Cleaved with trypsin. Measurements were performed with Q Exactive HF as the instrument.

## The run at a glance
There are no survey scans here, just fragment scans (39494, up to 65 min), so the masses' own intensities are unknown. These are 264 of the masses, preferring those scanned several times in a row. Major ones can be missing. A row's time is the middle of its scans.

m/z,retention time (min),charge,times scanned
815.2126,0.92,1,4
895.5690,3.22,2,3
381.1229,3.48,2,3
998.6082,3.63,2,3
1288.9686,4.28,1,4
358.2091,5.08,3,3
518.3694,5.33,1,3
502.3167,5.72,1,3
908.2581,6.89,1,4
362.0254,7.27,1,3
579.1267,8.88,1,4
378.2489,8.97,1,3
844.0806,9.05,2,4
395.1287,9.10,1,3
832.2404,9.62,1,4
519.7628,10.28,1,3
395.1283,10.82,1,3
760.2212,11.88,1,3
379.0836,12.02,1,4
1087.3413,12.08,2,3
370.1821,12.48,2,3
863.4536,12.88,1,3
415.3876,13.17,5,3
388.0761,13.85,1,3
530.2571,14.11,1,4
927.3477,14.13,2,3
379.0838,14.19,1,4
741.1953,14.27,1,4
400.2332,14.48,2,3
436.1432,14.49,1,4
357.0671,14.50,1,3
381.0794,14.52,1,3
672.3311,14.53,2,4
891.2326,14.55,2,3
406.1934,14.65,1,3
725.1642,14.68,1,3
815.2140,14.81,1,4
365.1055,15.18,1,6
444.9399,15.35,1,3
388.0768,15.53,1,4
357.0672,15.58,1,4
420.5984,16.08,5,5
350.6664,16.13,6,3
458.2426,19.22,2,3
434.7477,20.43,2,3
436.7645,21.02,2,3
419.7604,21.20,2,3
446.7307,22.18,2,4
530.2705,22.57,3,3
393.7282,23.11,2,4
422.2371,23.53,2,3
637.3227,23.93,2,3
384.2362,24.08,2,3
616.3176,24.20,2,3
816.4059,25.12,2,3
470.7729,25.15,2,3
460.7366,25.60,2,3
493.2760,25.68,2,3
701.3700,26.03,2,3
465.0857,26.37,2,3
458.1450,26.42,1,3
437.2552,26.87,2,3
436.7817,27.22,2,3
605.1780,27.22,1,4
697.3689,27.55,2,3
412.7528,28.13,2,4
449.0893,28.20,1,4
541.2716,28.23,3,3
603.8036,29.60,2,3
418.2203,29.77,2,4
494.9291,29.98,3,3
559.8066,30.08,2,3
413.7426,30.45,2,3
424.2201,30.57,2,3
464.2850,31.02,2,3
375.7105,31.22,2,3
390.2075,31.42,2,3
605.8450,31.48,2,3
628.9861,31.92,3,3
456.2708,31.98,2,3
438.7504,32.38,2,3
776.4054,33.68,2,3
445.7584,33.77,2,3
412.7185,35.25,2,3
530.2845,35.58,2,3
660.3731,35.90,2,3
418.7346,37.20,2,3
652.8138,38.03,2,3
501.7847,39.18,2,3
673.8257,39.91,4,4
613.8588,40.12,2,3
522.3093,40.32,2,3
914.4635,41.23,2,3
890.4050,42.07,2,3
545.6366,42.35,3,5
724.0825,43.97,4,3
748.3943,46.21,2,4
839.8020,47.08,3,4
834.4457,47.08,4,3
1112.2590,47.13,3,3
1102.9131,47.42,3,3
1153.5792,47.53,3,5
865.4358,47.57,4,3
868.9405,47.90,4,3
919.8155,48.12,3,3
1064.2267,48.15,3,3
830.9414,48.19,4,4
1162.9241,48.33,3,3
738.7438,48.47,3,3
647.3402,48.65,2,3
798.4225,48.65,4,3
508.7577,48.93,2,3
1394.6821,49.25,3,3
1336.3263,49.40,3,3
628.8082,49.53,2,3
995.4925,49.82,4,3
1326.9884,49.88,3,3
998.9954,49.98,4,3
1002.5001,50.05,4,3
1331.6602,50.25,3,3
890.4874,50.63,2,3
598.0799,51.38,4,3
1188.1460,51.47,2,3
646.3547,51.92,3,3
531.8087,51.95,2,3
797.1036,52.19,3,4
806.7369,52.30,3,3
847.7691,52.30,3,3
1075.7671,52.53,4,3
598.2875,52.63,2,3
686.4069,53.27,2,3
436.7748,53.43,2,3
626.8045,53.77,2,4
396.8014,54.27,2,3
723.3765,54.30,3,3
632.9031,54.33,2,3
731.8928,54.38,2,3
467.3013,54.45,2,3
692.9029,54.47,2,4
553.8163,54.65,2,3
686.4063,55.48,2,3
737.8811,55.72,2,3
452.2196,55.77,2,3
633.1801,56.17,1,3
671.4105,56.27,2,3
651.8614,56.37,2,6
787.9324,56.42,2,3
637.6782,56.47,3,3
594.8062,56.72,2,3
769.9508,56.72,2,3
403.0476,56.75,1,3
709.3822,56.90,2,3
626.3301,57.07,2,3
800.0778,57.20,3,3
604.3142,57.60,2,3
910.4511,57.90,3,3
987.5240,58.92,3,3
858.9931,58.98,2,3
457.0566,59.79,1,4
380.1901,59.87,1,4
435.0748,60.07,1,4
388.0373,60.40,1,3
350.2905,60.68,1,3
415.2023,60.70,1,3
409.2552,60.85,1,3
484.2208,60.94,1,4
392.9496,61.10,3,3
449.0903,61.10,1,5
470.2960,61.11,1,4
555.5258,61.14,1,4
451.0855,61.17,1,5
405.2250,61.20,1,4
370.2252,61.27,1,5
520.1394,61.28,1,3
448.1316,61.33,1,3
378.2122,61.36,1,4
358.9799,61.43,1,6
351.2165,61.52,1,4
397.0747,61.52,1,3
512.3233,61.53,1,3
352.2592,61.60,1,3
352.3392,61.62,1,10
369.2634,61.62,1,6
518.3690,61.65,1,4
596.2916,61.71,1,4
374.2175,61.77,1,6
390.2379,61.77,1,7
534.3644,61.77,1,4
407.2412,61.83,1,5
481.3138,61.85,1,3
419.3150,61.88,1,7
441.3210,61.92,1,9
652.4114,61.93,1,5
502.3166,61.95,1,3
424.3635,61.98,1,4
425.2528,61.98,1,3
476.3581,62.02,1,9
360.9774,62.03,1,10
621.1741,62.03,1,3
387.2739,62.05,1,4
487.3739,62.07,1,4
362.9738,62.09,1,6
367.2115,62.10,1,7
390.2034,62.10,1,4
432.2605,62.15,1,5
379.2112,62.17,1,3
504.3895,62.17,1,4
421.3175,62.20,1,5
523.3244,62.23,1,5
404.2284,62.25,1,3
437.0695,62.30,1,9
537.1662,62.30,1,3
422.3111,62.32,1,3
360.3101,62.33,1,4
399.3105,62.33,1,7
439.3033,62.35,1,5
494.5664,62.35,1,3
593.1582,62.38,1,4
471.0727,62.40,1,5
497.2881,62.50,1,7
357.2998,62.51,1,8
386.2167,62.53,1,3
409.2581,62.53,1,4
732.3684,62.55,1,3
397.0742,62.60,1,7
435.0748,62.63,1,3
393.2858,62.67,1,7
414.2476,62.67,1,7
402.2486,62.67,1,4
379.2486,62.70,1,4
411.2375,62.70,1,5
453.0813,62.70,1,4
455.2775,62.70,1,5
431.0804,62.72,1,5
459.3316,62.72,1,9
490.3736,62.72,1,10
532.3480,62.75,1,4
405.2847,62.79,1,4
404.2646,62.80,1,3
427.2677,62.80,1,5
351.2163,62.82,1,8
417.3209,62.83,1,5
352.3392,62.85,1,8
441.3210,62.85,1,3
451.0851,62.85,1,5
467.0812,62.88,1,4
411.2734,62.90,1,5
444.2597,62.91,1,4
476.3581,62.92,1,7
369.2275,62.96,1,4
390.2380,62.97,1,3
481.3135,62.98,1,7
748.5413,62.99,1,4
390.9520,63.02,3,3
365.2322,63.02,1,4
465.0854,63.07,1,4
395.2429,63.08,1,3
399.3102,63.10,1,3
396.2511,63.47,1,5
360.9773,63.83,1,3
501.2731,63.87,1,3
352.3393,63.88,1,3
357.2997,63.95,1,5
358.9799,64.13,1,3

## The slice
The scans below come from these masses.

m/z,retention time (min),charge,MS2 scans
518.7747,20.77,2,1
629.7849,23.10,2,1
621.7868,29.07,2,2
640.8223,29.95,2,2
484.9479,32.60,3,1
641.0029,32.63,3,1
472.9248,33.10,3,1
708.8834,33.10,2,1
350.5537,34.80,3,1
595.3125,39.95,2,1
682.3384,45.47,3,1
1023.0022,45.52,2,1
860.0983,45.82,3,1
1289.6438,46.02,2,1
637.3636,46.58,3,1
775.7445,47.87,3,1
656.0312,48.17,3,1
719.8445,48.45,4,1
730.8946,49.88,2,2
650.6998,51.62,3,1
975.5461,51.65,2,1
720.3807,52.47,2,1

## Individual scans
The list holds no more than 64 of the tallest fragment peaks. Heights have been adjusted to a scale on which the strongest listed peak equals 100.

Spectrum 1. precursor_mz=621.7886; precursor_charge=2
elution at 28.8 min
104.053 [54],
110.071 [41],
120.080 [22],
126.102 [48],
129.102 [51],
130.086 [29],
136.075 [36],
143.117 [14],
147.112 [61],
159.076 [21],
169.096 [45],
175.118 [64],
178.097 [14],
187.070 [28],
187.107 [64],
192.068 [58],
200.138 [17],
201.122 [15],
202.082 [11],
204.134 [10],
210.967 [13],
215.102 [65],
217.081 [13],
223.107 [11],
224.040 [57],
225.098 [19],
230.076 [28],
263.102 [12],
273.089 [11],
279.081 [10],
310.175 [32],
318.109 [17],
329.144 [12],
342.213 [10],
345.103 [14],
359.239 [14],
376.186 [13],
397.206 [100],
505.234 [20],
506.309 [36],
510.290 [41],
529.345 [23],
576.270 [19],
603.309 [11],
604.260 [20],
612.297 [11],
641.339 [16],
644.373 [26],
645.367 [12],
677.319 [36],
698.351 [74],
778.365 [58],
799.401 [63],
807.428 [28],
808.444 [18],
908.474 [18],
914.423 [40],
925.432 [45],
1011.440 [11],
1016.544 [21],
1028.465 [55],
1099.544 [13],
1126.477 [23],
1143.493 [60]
Leading candidate: VDNDTGMISYK (0.99)
Labelled peaks:
147.112  y_1 +K
310.175  y_2 +Y
397.206  y_3 +S
510.290  y_4 +I
698.351  y_6 +GM
799.401  y_7 +T
914.423  y_8 +D
1028.465  y_9 +N
1143.493  y_10 +D
215.102  b_2 +VD
329.144  b_3 +N
129.102  y_1-H2O
130.086  y_1-NH3
1011.440  y_9-NH3
1126.477  y_10-NH3
187.107  a_2
159.076  int. TG
201.122  int. IS
202.082  int. DN-CO
217.081  int. DT
230.076  int. DN
345.103  int. DND
104.053  imm M
136.075  imm Y

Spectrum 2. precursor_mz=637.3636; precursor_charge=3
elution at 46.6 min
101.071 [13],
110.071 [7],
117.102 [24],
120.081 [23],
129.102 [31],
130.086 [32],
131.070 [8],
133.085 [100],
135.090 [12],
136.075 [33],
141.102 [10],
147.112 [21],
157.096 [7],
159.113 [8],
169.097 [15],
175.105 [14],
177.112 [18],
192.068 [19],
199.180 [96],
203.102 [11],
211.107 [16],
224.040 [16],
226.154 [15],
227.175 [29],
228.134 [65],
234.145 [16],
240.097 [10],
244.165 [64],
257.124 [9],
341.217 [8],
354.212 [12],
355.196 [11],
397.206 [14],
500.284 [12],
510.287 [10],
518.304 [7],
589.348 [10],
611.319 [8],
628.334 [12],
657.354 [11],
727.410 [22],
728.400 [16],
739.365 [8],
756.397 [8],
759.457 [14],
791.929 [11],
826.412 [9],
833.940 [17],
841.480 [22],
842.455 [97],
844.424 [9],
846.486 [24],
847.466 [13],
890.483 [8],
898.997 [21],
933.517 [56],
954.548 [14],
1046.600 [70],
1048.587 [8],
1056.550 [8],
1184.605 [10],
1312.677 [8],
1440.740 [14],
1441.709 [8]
Leading candidate: LLTEIRDLLSQQQQPK (0.99)
Labelled peaks:
147.112  y_1 +K
244.165  y_2 +P
500.284  y_4 +QQ
628.334  y_5 +Q
756.397  y_6 +Q
1184.605  y_10
727.410  y_12^2 +IR
791.929  y_13^2 +E
842.455  y_14^2 +T
898.997  y_15^2 +L
227.175  b_2 +LL
841.480  b_7
954.548  b_8 +L
129.102  y_1-H2O
130.086  y_1-NH3
226.154  y_2-H2O
354.212  y_3-H2O
355.196  y_3-NH3
611.319  y_5-NH3
739.365  y_6-NH3
826.412  y_7-NH3
833.940  y_14-NH3^2
890.483  y_15-NH3^2
199.180  a_2
101.071  imm Q

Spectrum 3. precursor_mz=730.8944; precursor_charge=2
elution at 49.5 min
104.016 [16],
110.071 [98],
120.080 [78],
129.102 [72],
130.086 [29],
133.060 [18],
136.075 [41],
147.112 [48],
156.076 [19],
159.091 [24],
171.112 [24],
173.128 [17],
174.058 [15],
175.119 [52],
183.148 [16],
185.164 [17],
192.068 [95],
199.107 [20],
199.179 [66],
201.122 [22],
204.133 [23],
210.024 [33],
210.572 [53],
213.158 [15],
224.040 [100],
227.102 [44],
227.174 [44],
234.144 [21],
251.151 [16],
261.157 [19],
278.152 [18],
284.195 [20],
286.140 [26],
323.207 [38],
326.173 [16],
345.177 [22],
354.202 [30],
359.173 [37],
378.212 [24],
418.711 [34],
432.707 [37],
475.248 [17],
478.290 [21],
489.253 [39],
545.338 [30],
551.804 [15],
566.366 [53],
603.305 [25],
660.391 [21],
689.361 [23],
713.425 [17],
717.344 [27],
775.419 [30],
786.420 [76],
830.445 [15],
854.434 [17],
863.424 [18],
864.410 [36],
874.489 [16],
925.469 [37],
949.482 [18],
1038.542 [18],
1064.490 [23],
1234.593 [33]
Leading candidate: LLGLDYPGGPMLSK (0.99)
Labelled peaks:
147.112  y_1 +K
234.144  y_2 +S
689.361  y_7
786.420  y_8 +P
949.482  y_9 +Y
475.248  y_9^2
1064.490  y_10 +D
1234.593  y_12 +GL
227.174  b_2 +LL
284.195  b_3 +G
129.102  y_1-H2O
130.086  y_1-NH3
199.179  a_2
286.140  int. GLD
136.075  imm Y

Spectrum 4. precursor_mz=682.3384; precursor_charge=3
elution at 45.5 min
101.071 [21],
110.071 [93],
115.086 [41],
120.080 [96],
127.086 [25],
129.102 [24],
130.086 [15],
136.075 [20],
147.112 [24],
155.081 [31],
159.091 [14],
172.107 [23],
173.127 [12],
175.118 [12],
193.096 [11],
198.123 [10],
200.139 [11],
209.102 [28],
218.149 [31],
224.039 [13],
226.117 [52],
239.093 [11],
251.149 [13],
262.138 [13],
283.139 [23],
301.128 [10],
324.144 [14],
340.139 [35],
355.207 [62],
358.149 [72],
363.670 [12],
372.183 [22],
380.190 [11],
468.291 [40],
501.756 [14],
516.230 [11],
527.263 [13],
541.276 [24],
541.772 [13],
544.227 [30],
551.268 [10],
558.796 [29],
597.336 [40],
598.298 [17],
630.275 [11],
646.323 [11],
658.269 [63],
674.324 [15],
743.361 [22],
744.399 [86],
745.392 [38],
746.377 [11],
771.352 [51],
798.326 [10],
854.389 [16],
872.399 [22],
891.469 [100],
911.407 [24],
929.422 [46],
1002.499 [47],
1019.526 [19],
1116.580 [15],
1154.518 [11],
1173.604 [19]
Leading candidate: GYHWNITGPQFFELHAK (0.99)
Labelled peaks:
147.112  y_1 +K
218.149  y_2 +A
355.207  y_3 +H
468.291  y_4 +L
597.336  y_5 +E
744.399  y_6 +F
891.469  y_7 +F
1019.526  y_8 +Q
1116.580  y_9 +P
558.796  y_9^2
1173.604  y_10 +G
358.149  b_3 +GYH
544.227  b_4 +W
658.269  b_5 +N
771.352  b_6 +I
872.399  b_7 +T
929.422  b_8 +G
129.102  y_1-H2O
130.086  y_1-NH3
200.139  y_2-H2O
1002.499  y_8-NH3
501.756  y_8-NH3^2
340.139  b_3-H2O
854.389  b_7-H2O
911.407  b_8-H2O
193.096  a_2
516.230  a_4
630.275  a_5
743.361  a_6
127.086  int. GP-CO
155.081  int. GP
198.123  int. PQ-CO
209.102  int. HA
226.117  int. PQ
251.149  int. LH
283.139  int. GPQ
301.128  int. YH
324.144  int. HW
380.190  int. ELH
551.268  int. HWNI
101.071  imm Q
110.071  imm H
120.080  imm F
136.075  imm Y
159.091  imm W

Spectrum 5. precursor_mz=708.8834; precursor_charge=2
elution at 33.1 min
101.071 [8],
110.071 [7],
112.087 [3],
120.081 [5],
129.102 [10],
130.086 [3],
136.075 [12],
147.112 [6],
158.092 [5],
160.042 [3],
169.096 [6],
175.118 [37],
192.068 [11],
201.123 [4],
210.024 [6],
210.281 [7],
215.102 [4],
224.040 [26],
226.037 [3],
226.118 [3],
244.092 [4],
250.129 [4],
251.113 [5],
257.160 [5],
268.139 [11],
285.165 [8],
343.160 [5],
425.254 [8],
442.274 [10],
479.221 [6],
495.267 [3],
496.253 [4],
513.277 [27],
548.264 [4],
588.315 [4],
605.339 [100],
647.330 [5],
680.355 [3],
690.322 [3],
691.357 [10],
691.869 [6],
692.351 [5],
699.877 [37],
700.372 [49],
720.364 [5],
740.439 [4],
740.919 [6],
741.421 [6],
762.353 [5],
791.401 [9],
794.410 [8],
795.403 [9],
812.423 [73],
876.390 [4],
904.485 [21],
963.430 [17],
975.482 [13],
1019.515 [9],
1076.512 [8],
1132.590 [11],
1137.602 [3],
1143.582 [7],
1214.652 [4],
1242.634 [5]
Leading candidate: QRIDLADYPAVR (0.99)
Labelled peaks:
175.118  y_1 +R
442.274  y_4 +PAV
605.339  y_5 +Y
720.364  y_6 +D
791.401  y_7 +A
904.485  y_8 +L
1019.515  y_9 +D
1132.590  y_10 +I
285.165  b_2 +QR
513.277  b_4 +ID
812.423  b_7 +LAD
975.482  b_8 +Y
1143.582  b_10 +PA
1242.634  b_11 +V
158.092  y_1-NH3
257.160  y_2-NH3
425.254  y_4-NH3
588.315  y_5-NH3
268.139  b_2-NH3
495.267  b_4-H2O
496.253  b_4-NH3
794.410  b_7-H2O
795.403  b_7-NH3
101.071  a_1
1214.652  a_11
699.877  parent-H2O^2
700.372  parent-NH3^2
169.096  int. PA
112.087  imm R-NH3
136.075  imm Y

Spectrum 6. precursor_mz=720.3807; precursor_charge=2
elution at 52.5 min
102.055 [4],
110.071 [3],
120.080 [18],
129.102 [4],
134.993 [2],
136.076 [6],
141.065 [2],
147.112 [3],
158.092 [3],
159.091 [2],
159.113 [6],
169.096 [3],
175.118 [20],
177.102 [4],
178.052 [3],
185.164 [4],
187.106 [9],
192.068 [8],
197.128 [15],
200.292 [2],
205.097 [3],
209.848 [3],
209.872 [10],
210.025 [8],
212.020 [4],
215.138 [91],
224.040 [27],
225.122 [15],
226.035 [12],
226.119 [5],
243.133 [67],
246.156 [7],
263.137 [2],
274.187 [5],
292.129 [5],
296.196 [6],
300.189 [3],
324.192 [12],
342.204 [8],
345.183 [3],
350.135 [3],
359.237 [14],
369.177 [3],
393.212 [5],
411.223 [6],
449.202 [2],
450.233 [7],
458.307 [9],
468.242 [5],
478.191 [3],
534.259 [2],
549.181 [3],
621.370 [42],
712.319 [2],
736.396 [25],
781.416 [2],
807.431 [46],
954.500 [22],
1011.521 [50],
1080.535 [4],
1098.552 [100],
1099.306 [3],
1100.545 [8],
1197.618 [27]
Leading candidate: ELVSGFADYVLAR (0.99)
Labelled peaks:
175.118  y_1 +R
246.156  y_2 +A
359.237  y_3 +L
458.307  y_4 +V
621.370  y_5 +Y
736.396  y_6 +D
807.431  y_7 +A
954.500  y_8 +F
1011.521  y_9 +G
1098.552  y_10 +S
1197.618  y_11 +V
243.133  b_2 +EL
342.204  b_3 +V
158.092  y_1-NH3
1080.535  y_10-H2O
225.122  b_2-H2O
324.192  b_3-H2O
411.223  b_4-H2O
468.242  b_5-H2O
102.055  a_1
215.138  a_2
159.113  int. VS-CO
169.096  int. VS-H2O
177.102  int. GF-CO
187.106  int. VS
205.097  int. GF
263.137  int. YV
292.129  int. SGF
300.189  int. LVS
350.135  int. ADY
449.202  int. ADYV
120.080  imm F
136.076  imm Y

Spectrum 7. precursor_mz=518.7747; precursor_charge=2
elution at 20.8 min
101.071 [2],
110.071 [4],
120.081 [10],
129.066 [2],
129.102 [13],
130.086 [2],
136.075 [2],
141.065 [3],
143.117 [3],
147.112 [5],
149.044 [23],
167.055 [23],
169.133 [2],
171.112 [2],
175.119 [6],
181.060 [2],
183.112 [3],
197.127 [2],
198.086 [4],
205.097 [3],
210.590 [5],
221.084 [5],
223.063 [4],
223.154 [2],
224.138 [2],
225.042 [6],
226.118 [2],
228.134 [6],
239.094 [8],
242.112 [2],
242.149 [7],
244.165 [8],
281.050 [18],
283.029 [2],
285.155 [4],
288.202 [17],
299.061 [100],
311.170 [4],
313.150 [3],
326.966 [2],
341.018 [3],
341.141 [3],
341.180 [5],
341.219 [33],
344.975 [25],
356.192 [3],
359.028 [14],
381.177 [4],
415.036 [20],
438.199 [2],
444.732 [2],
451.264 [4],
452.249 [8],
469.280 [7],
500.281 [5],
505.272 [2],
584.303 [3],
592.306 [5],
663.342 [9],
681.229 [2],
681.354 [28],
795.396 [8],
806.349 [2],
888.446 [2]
Leading candidate: AGLNPDQPPK (0.99)
Labelled peaks:
147.112  y_1 +K
244.165  y_2 +P
341.219  y_3 +P
469.280  y_4 +Q
584.303  y_5 +D
681.354  y_6 +P
341.180  y_6^2
795.396  y_7 +N
129.066  b_2 +AG
242.149  b_3 +L
356.192  b_4 +N
129.102  y_1-H2O
130.086  y_1-NH3
451.264  y_4-H2O
452.249  y_4-NH3
663.342  y_6-H2O
224.138  b_3-H2O
101.071  a_2
285.155  int. GLN
438.199  int. PDQP

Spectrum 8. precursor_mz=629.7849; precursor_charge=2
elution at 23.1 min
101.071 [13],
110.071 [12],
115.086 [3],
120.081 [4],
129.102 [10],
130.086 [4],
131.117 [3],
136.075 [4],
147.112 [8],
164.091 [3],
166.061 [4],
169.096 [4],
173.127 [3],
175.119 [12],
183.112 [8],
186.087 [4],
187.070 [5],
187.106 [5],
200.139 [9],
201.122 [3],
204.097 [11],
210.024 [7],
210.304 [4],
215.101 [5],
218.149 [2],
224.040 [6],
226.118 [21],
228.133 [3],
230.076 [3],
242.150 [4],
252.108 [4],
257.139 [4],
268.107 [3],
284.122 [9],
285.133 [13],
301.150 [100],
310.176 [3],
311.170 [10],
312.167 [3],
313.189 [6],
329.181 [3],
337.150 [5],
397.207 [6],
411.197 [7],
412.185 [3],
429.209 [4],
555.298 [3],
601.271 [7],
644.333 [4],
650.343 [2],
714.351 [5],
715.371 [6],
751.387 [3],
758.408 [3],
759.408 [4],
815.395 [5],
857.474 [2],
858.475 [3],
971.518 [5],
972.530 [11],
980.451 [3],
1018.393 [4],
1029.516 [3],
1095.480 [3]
Relative to scan 1, this peptide measures about 15.99 Da heavier. The peaks in common include that scan's b_2, y_1, y_2 and y_3. Moved by the same mass: scan 1's y_6 to 714.351, y_7 to 815.395.
Leading candidate: VDNDTGM[Oxidation]ISYK (0.99)
Labelled peaks:
147.112  y_1 +K
310.176  y_2 +Y
397.207  y_3 +S
714.351  y_6 +GM[Oxidation]I
815.395  y_7 +T
215.101  b_2 +VD
129.102  y_1-H2O
130.086  y_1-NH3
187.106  a_2
301.150  a_3
136.075  imm Y

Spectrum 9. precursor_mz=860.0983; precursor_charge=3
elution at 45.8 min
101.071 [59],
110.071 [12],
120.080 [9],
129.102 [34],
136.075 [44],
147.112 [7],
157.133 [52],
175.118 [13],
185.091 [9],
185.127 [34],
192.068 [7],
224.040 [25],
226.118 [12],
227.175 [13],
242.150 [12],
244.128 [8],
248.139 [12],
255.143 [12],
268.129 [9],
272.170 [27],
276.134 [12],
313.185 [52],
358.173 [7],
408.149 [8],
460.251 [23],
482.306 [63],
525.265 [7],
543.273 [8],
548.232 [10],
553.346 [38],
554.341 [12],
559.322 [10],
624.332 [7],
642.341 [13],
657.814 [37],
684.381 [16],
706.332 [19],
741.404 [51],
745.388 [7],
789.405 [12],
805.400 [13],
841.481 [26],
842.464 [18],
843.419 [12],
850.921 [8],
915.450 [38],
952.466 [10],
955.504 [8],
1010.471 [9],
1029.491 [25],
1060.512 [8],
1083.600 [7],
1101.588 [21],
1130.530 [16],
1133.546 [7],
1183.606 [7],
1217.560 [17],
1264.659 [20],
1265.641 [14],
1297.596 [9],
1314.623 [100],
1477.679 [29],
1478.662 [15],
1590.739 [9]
Leading candidate: ALQFVDADKLYPSTNC[+71.0371]GMAPLPR (0.90)
Labelled peaks:
175.118  y_1 +R
272.170  y_2 +P
482.306  y_4 +PL
553.346  y_5 +A
684.381  y_6 +M
741.404  y_7 +G
915.450  y_8 +C[+71.0371]
1029.491  y_9 +N
1130.530  y_10 +T
1217.560  y_11 +S
1314.623  y_12 +P
657.814  y_12^2
1477.679  y_13 +Y
1010.471  y_18^2
1133.546  y_20^2 +FV
185.127  b_2 +AL
313.185  b_3 +Q
460.251  b_4 +F
559.322  b_5 +V
745.388  b_7 +DA
1101.588  b_10 +DKL
1264.659  b_11 +Y
255.143  y_2-NH3
1297.596  y_12-NH3
850.921  y_15-H2O^2
157.133  a_2
185.091  int. PS
242.150  int. LQ
244.128  int. DK
248.139  int. QF-CO
276.134  int. QF
101.071  imm Q
120.080  imm F
136.075  imm Y

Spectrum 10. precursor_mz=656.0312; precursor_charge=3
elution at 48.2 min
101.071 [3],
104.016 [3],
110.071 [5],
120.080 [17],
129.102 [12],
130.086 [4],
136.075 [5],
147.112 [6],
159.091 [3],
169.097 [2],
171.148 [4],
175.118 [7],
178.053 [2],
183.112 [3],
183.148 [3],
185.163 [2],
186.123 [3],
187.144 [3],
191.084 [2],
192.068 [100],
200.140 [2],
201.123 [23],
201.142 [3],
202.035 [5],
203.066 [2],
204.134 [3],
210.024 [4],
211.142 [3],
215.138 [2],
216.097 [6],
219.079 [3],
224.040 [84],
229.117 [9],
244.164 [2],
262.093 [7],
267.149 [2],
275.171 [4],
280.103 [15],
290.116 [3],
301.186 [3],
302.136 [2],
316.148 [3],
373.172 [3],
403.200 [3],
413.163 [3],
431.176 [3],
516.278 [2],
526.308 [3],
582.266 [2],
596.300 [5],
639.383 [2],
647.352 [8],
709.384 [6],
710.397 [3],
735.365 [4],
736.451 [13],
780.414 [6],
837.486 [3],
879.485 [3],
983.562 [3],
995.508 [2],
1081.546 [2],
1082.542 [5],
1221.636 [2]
Leading candidate: M[Oxidation]AALIQSGLDLTPIITHR (0.90)
Labelled peaks:
175.118  y_1 +R
526.308  y_4 +ITH
639.383  y_5 +I
736.451  y_6 +P
837.486  y_7 +T
219.079  b_2 +M[Oxidation]A
290.116  b_3 +A
403.200  b_4 +L
516.278  b_5 +I
191.084  a_2
101.071  imm Q
110.071  imm H
Further peaks fit a co-eluting peptide: DLSDVALSSFAGK (2+), giving y_1 147.112, y_2 204.134, b_2 229.117, y_3 275.171, b_3 316.148, b_4 431.176, y_6 596.300, y_7 709.384, y_9 879.485, y_11 1081.546

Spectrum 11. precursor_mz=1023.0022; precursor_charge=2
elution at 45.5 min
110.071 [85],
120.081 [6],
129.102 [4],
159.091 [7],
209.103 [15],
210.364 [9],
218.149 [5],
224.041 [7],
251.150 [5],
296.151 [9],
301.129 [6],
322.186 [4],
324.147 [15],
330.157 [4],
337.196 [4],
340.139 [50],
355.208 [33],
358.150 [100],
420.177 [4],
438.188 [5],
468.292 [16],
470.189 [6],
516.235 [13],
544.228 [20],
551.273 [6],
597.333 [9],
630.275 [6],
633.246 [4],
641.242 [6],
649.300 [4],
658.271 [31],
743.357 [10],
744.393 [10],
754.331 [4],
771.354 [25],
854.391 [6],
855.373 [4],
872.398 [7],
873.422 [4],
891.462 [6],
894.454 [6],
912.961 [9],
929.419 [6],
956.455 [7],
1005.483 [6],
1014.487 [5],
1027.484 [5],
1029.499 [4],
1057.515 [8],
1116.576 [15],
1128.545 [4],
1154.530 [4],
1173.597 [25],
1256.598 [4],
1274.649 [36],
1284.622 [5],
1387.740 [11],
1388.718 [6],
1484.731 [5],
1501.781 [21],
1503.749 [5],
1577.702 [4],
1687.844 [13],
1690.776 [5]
Same neutral mass as scan 4, in a different charge state and at about the same time. The peaks in common include that scan's y_2, y_3, y_4, y_5, y_6, y_7, y_9 and y_10.
Leading candidate: GYHWNITGPQFFELHAK (0.99)
Labelled peaks:
218.149  y_2 +AK
355.208  y_3 +H
468.292  y_4 +L
597.333  y_5 +E
744.393  y_6 +F
891.462  y_7 +F
1116.576  y_9 +PQ
1173.597  y_10 +G
1274.649  y_11 +T
1387.740  y_12 +I
1501.781  y_13 +N
1687.844  y_14 +W
912.961  y_15^2 +H
358.150  b_3 +GYH
544.228  b_4 +W
658.271  b_5 +N
771.354  b_6 +I
872.398  b_7 +T
929.419  b_8 +G
1154.530  b_10 +PQ
1577.702  b_13 +FFE
1690.776  b_14 +L
129.102  y_1-H2O
337.196  y_3-H2O
1484.731  y_13-NH3
340.139  b_3-H2O
641.242  b_5-NH3
754.331  b_6-NH3
854.391  b_7-H2O
855.373  b_7-NH3
330.157  a_3
516.235  a_4
630.275  a_5
743.357  a_6
1014.487  parent-NH3^2
209.103  int. HA
251.150  int. LH
296.151  int. HW-CO
301.129  int. YH
322.186  int. LHA
324.147  int. HW
438.188  int. HWN
551.273  int. HWNI
649.300  int. PQFFE
110.071  imm H
120.081  imm F
159.091  imm W

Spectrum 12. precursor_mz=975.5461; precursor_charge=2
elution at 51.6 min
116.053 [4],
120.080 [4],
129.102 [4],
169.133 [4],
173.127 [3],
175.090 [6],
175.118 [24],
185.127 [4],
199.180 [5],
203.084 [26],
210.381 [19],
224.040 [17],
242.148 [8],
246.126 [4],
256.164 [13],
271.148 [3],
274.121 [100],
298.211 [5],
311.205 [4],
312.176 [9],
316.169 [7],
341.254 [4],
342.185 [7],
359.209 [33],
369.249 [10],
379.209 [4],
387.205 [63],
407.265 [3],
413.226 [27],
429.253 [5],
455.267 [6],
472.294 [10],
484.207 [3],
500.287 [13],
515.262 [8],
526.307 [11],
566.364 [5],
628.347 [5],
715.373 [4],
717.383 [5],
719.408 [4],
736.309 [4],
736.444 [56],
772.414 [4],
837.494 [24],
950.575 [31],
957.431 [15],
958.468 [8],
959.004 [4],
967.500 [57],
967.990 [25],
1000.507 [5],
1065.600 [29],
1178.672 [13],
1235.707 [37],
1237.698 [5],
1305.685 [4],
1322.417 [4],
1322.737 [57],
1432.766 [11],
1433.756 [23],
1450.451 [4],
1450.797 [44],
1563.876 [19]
Relative to scan 10, this peptide measures about 15.99 Da lighter. Shared peaks include that scan's y_1, y_4, y_6 and y_7. Shifted by that mass: that scan's b_2 to 203.084, b_3 to 274.121, b_4 to 387.205, b_5 to 500.287.
Leading candidate: MAALIQSGLDLTPIITHR (0.99)
Labelled peaks:
175.118  y_1 +R
312.176  y_2 +H
413.226  y_3 +T
526.307  y_4 +I
736.444  y_6 +PI
837.494  y_7 +T
950.575  y_8 +L
1065.600  y_9 +D
1235.707  y_11 +GL
1322.737  y_12 +S
1450.797  y_13 +Q
1563.876  y_14 +I
203.084  b_2 +MA
274.121  b_3 +A
387.205  b_4 +L
500.287  b_5 +I
628.347  b_6 +Q
715.373  b_7 +S
1000.507  b_10 +GLD
1433.756  y_13-NH3
717.383  y_13-NH3^2
175.090  a_2
246.126  a_3
359.209  a_4
472.294  a_5
185.127  int. AL
242.148  int. IQ
256.164  int. AAL
298.211  int. ALI
369.249  int. AALI

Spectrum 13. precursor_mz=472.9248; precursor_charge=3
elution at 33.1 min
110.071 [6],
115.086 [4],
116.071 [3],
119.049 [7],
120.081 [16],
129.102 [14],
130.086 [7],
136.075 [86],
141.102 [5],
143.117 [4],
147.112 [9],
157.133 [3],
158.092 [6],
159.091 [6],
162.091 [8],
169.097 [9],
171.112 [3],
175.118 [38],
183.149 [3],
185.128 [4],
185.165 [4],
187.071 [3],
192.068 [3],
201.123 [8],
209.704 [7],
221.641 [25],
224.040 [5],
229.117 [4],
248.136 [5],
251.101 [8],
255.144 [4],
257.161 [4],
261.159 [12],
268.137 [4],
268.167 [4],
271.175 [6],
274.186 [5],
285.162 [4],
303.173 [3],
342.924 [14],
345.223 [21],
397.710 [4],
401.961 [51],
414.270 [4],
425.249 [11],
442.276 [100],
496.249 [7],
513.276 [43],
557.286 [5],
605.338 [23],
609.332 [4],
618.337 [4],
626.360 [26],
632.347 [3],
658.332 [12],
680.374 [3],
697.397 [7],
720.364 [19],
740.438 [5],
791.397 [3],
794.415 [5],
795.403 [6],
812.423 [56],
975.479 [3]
The same neutral mass as scan 5, in a different charge state and at about the same time. The peaks in common include that scan's b_4, b_7, b_8, y_1, y_4, y_5, y_6 and y_7.
Leading candidate: QRIDLADYPAVR (0.99)
Labelled peaks:
175.118  y_1 +R
274.186  y_2 +V
345.223  y_3 +A
442.276  y_4 +P
221.641  y_4^2
605.338  y_5 +Y
303.173  y_5^2
720.364  y_6 +D
791.397  y_7 +A
285.162  b_2 +QR
513.276  b_4 +ID
626.360  b_5 +L
697.397  b_6 +A
812.423  b_7 +D
975.479  b_8 +Y
158.092  y_1-NH3
257.161  y_2-NH3
425.249  y_4-NH3
268.137  b_2-NH3
496.249  b_4-NH3
248.136  b_4-H2O^2
609.332  b_5-NH3
680.374  b_6-NH3
794.415  b_7-H2O
795.403  b_7-NH3
397.710  b_7-H2O^2
141.102  int. PA-CO
143.117  int. AV-CO
157.133  int. LA-CO
169.097  int. PA
171.112  int. AV
185.128  int. LA
187.071  int. AD
201.123  int. ID-CO
229.117  int. ID
268.167  int. PAV
136.075  imm Y

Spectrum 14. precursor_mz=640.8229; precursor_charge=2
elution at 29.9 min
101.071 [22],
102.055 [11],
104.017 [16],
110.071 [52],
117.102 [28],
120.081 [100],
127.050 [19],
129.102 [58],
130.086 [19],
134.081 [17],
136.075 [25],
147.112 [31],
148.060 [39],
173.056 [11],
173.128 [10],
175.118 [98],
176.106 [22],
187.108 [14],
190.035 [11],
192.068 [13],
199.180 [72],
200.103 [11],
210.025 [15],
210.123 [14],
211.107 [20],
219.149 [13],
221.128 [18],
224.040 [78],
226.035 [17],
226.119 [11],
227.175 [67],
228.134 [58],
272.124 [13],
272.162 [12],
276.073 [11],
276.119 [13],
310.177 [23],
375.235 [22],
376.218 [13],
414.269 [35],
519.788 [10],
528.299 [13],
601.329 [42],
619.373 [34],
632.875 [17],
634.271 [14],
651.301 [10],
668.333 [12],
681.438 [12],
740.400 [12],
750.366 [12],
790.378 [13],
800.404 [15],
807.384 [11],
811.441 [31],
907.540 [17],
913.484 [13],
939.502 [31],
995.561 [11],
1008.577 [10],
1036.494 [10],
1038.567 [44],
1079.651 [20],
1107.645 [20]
Leading candidate: VQQAWHQVGVE (0.90)
Labelled peaks:
148.060  y_1 +E
668.333  y_6
228.134  b_2 +VQ
750.366  b_6
651.301  y_6-NH3
1036.494  y_9-NH3
210.123  b_2-H2O
211.107  b_2-NH3
101.071  imm Q
102.055  imm E
110.071  imm H

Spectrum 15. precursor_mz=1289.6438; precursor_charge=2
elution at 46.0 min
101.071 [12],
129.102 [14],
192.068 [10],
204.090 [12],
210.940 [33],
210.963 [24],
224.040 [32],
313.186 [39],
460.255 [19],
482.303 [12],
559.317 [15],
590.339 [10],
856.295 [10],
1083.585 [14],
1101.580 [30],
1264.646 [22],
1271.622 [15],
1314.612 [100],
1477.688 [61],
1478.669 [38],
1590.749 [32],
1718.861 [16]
Same neutral mass as scan 9, in a different charge state and at about the same time. The peaks in common include that scan's b_3, b_4, b_5, b_10, b_11, y_4, y_12 and y_13.
Leading candidate: ALQFVDADKLYPSTNC[+71.0371]GMAPLPR (0.90)
Labelled peaks:
482.303  y_4
1314.612  y_12
1477.688  y_13 +Y
1590.749  y_14 +L
1718.861  y_15 +K
313.186  b_3 +ALQ
460.255  b_4 +F
559.317  b_5 +V
1101.580  b_10
1264.646  b_11 +Y
1083.585  b_10-H2O
101.071  imm Q

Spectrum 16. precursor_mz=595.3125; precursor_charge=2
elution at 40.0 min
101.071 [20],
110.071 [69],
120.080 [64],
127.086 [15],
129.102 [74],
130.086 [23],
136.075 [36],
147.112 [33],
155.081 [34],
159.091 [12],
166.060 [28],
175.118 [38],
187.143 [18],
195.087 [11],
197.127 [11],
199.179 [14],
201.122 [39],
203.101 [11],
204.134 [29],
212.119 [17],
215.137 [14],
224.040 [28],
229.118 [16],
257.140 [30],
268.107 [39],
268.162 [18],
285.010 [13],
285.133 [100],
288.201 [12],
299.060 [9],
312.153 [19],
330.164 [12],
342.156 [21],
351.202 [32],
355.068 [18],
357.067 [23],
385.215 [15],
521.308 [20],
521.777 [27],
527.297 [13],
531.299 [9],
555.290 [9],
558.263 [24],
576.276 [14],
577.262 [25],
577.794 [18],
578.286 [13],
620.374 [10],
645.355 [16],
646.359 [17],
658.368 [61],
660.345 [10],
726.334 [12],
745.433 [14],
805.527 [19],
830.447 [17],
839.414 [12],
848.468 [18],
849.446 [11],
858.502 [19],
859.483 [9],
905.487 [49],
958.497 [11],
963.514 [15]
Leading candidate: FHGPMVGIFGK (0.99)
Labelled peaks:
147.112  y_1 +K
204.134  y_2 +G
351.202  y_3 +F
521.308  y_5 +GI
620.374  y_6 +V
848.468  y_8 +PM
905.487  y_9 +G
521.777  y_10^2 +H
285.133  b_2 +FH
342.156  b_3 +G
726.334  b_7
839.414  b_8 +I
129.102  y_1-H2O
130.086  y_1-NH3
257.140  a_2
110.071  imm H
120.080  imm F

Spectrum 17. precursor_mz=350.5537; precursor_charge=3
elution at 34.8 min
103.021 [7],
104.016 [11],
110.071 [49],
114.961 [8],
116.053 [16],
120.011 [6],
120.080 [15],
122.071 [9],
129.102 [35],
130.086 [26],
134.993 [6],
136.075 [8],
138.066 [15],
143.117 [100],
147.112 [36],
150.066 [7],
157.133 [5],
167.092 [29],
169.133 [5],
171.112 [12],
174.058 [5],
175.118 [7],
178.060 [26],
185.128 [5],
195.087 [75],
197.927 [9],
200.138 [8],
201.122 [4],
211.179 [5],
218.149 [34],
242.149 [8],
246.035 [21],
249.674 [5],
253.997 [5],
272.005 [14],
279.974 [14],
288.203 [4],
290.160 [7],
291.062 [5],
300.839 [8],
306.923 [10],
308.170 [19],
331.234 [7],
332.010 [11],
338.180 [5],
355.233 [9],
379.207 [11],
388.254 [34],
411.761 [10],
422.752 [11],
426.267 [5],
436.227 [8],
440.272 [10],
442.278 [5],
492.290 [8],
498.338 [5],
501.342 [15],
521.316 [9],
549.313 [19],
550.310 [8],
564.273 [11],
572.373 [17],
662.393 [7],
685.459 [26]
Leading candidate: GLGHLALGLAK (0.99)
Labelled peaks:
147.112  y_1 +K
218.149  y_2 +A
331.234  y_3 +L
388.254  y_4 +G
501.342  y_5 +L
572.373  y_6 +A
685.459  y_7 +L
411.761  y_8^2 +H
440.272  y_9^2 +G
171.112  b_2 +GL
549.313  b_6
662.393  b_7 +L
129.102  y_1-H2O
130.086  y_1-NH3
201.122  y_2-NH3
143.117  a_2
200.138  a_3
521.316  a_6
157.133  int. LA-CO
167.092  int. GH-CO
185.128  int. LA
195.087  int. GH
242.149  int. ALG
308.170  int. LGH
355.233  int. LALG
379.207  int. GHLA
110.071  imm H

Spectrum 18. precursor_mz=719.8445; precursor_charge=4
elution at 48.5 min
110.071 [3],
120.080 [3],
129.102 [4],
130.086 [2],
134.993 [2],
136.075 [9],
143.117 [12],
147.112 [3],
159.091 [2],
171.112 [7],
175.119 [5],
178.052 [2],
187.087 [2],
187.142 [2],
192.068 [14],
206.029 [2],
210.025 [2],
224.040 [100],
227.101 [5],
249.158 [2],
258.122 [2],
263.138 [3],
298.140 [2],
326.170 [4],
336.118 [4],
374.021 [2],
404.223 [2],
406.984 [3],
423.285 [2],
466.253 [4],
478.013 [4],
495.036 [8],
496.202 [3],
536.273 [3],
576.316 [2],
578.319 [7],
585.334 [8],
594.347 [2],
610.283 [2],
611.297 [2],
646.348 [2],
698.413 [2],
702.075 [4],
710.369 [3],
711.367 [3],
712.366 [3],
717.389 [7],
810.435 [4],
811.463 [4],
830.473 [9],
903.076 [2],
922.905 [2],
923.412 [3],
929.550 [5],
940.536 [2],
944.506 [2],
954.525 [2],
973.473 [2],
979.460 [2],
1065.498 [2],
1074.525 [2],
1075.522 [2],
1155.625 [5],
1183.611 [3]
Leading candidate: AVGDYIQTAIHDFDGAQTYSEKPGHR (0.90)
Labelled peaks:
175.119  y_1 +R
466.253  y_4 +PGH
594.347  y_5 +K
810.435  y_7 +SE
973.473  y_8 +Y
1074.525  y_9 +T
922.905  y_16^2
979.460  y_17^2 +I
1065.498  y_19^2 +TA
171.112  b_2 +AV
143.117  a_2
110.071  imm H
120.080  imm F
136.075  imm Y
923.412  y_16^2 M+1
1075.522  y_9 M+1

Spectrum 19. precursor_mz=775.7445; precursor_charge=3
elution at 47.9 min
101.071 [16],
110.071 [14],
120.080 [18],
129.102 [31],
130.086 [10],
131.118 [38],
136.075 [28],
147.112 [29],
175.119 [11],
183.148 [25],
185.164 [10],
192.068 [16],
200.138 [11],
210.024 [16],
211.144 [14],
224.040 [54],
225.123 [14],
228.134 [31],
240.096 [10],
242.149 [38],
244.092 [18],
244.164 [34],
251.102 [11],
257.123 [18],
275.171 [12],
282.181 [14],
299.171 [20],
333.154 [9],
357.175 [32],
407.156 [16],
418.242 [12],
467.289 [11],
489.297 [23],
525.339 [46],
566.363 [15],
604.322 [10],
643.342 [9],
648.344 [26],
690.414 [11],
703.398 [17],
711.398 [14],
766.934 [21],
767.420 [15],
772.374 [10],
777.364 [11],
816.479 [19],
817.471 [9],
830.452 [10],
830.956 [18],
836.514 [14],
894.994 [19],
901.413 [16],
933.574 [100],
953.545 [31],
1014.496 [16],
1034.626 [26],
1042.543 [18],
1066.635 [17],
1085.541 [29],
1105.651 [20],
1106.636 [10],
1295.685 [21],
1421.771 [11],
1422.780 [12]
Leading candidate: LQDYQQQGAQVLHLVDLTGAK (0.99)
Labelled peaks:
147.112  y_1 +K
275.171  y_3 +GA
489.297  y_5 +LT
604.322  y_6 +D
703.398  y_7 +V
816.479  y_8 +L
953.545  y_9 +H
1066.635  y_10 +L
711.398  y_14^2
1042.543  y_19^2
242.149  b_2 +LQ
357.175  b_3 +D
129.102  y_1-H2O
130.086  y_1-NH3
200.138  y_2-H2O
766.934  y_15-NH3^2
830.452  y_16-H2O^2
830.956  y_16-NH3^2
894.994  y_17-NH3^2
225.123  b_2-NH3
257.123  int. QGA
407.156  int. QDY
101.071  imm Q
110.071  imm H
136.075  imm Y
Further peaks fit a co-eluting peptide: GGIAFATPPTIPLAPK (2+), giving b_3 228.134, y_2 244.164, b_4 299.171, y_5 525.339, y_9 933.574, y_10 1034.626, y_11 1105.651

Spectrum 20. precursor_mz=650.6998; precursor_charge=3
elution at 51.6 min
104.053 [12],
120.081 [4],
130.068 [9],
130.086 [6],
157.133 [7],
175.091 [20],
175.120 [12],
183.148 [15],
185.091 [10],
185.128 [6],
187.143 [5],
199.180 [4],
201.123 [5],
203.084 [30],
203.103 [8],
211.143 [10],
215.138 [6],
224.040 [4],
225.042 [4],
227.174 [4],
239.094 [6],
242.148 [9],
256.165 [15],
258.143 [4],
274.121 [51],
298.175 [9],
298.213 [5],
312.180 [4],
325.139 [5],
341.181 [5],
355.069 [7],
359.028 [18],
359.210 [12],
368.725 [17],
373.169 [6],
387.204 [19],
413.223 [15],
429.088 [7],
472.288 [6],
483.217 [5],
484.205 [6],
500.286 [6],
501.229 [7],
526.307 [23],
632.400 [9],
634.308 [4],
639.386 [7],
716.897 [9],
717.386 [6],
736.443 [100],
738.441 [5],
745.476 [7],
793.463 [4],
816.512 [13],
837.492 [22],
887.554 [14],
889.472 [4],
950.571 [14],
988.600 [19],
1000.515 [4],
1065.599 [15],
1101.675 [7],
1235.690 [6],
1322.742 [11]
Same neutral mass as scan 12, in a different charge state and at about the same time. The peaks in common include scan 12's y_3, y_4, y_6, y_7, y_8, y_9, y_11 and y_12.
Leading candidate: MAALIQSGLDLTPIITHR (0.99)
Labelled peaks:
175.120  y_1 +R
312.180  y_2 +H
413.223  y_3 +T
526.307  y_4 +I
639.386  y_5 +I
736.443  y_6 +P
368.725  y_6^2
837.492  y_7 +T
950.571  y_8 +L
1065.599  y_9 +D
1235.690  y_11 +GL
1322.742  y_12 +S
203.084  b_2 +MA
274.121  b_3 +A
387.204  b_4 +L
500.286  b_5 +I
1000.515  b_10
716.897  y_13-H2O^2
717.386  y_13-NH3^2
175.091  a_2
359.210  a_4
157.133  int. AL-CO
183.148  int. PI-CO
185.128  int. AL
187.143  int. LT-CO
199.180  int. LI-CO
211.143  int. PI
215.138  int. LT
227.174  int. LI
242.148  int. IQ
256.165  int. AAL
258.143  int. SGL
298.213  int. ALI
373.169  int. SGLD
104.053  imm M

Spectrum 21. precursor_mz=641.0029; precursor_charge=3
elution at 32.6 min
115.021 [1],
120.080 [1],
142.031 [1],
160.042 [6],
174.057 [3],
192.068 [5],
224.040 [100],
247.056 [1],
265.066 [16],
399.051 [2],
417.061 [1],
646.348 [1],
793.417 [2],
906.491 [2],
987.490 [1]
Leading candidate: FRNPQEGSVIFDDKIR (0.60)
Labelled peaks:
646.348  y_5
793.417  y_6 +F
906.491  y_7 +I
120.080  imm F

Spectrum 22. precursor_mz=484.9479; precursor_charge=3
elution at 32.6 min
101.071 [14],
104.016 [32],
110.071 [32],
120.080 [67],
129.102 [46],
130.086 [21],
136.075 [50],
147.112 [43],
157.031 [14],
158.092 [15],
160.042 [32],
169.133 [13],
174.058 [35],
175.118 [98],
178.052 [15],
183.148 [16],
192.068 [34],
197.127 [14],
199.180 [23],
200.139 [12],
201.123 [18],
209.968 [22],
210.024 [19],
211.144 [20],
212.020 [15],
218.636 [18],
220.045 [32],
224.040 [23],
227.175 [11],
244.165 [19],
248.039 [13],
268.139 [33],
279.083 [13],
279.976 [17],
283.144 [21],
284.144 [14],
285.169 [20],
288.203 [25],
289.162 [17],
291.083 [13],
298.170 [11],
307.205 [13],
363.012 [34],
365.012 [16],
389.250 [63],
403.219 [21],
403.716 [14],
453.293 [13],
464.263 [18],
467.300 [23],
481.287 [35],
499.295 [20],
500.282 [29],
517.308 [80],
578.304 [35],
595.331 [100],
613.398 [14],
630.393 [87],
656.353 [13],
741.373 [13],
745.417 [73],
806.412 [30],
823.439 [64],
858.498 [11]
Leading candidate: QRPVNLDLQTIR (0.99)
Labelled peaks:
175.118  y_1 +R
288.203  y_2 +I
389.250  y_3 +T
517.308  y_4 +Q
630.393  y_5 +L
745.417  y_6 +D
858.498  y_7 +L
285.169  b_2 +QR
481.287  b_4 +PV
595.331  b_5 +N
298.170  b_5^2
823.439  b_7 +LD
158.092  y_1-NH3
499.295  y_4-H2O
500.282  y_4-NH3
268.139  b_2-NH3
464.263  b_4-NH3
578.304  b_5-NH3
289.162  b_5-H2O^2
806.412  b_7-NH3
403.219  b_7-H2O^2
403.716  b_7-NH3^2
101.071  a_1
453.293  a_4
169.133  int. PV-CO
197.127  int. PV

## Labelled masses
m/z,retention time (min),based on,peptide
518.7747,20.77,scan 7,AGLNPDQPPK
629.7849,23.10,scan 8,VDNDTGM[Oxidation]ISYK
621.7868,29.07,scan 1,VDNDTGMISYK
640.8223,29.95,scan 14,VQQAWHQVGVE
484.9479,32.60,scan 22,QRPVNLDLQTIR
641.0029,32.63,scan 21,FRNPQEGSVIFDDKIR (uncertain)
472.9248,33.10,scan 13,QRIDLADYPAVR
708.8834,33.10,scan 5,QRIDLADYPAVR
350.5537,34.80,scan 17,GLGHLALGLAK
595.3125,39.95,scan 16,FHGPMVGIFGK
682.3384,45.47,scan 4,GYHWNITGPQFFELHAK
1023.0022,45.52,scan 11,GYHWNITGPQFFELHAK
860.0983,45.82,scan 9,ALQFVDADKLYPSTNC[+71.0371]GMAPLPR
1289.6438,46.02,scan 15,ALQFVDADKLYPSTNC[+71.0371]GMAPLPR
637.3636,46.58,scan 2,LLTEIRDLLSQQQQPK
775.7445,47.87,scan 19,LQDYQQQGAQVLHLVDLTGAK
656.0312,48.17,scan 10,M[Oxidation]AALIQSGLDLTPIITHR
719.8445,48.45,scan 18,AVGDYIQTAIHDFDGAQTYSEKPGHR
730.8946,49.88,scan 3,LLGLDYPGGPMLSK
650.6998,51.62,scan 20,MAALIQSGLDLTPIITHR
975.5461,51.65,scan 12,MAALIQSGLDLTPIITHR
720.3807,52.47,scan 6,ELVSGFADYVLAR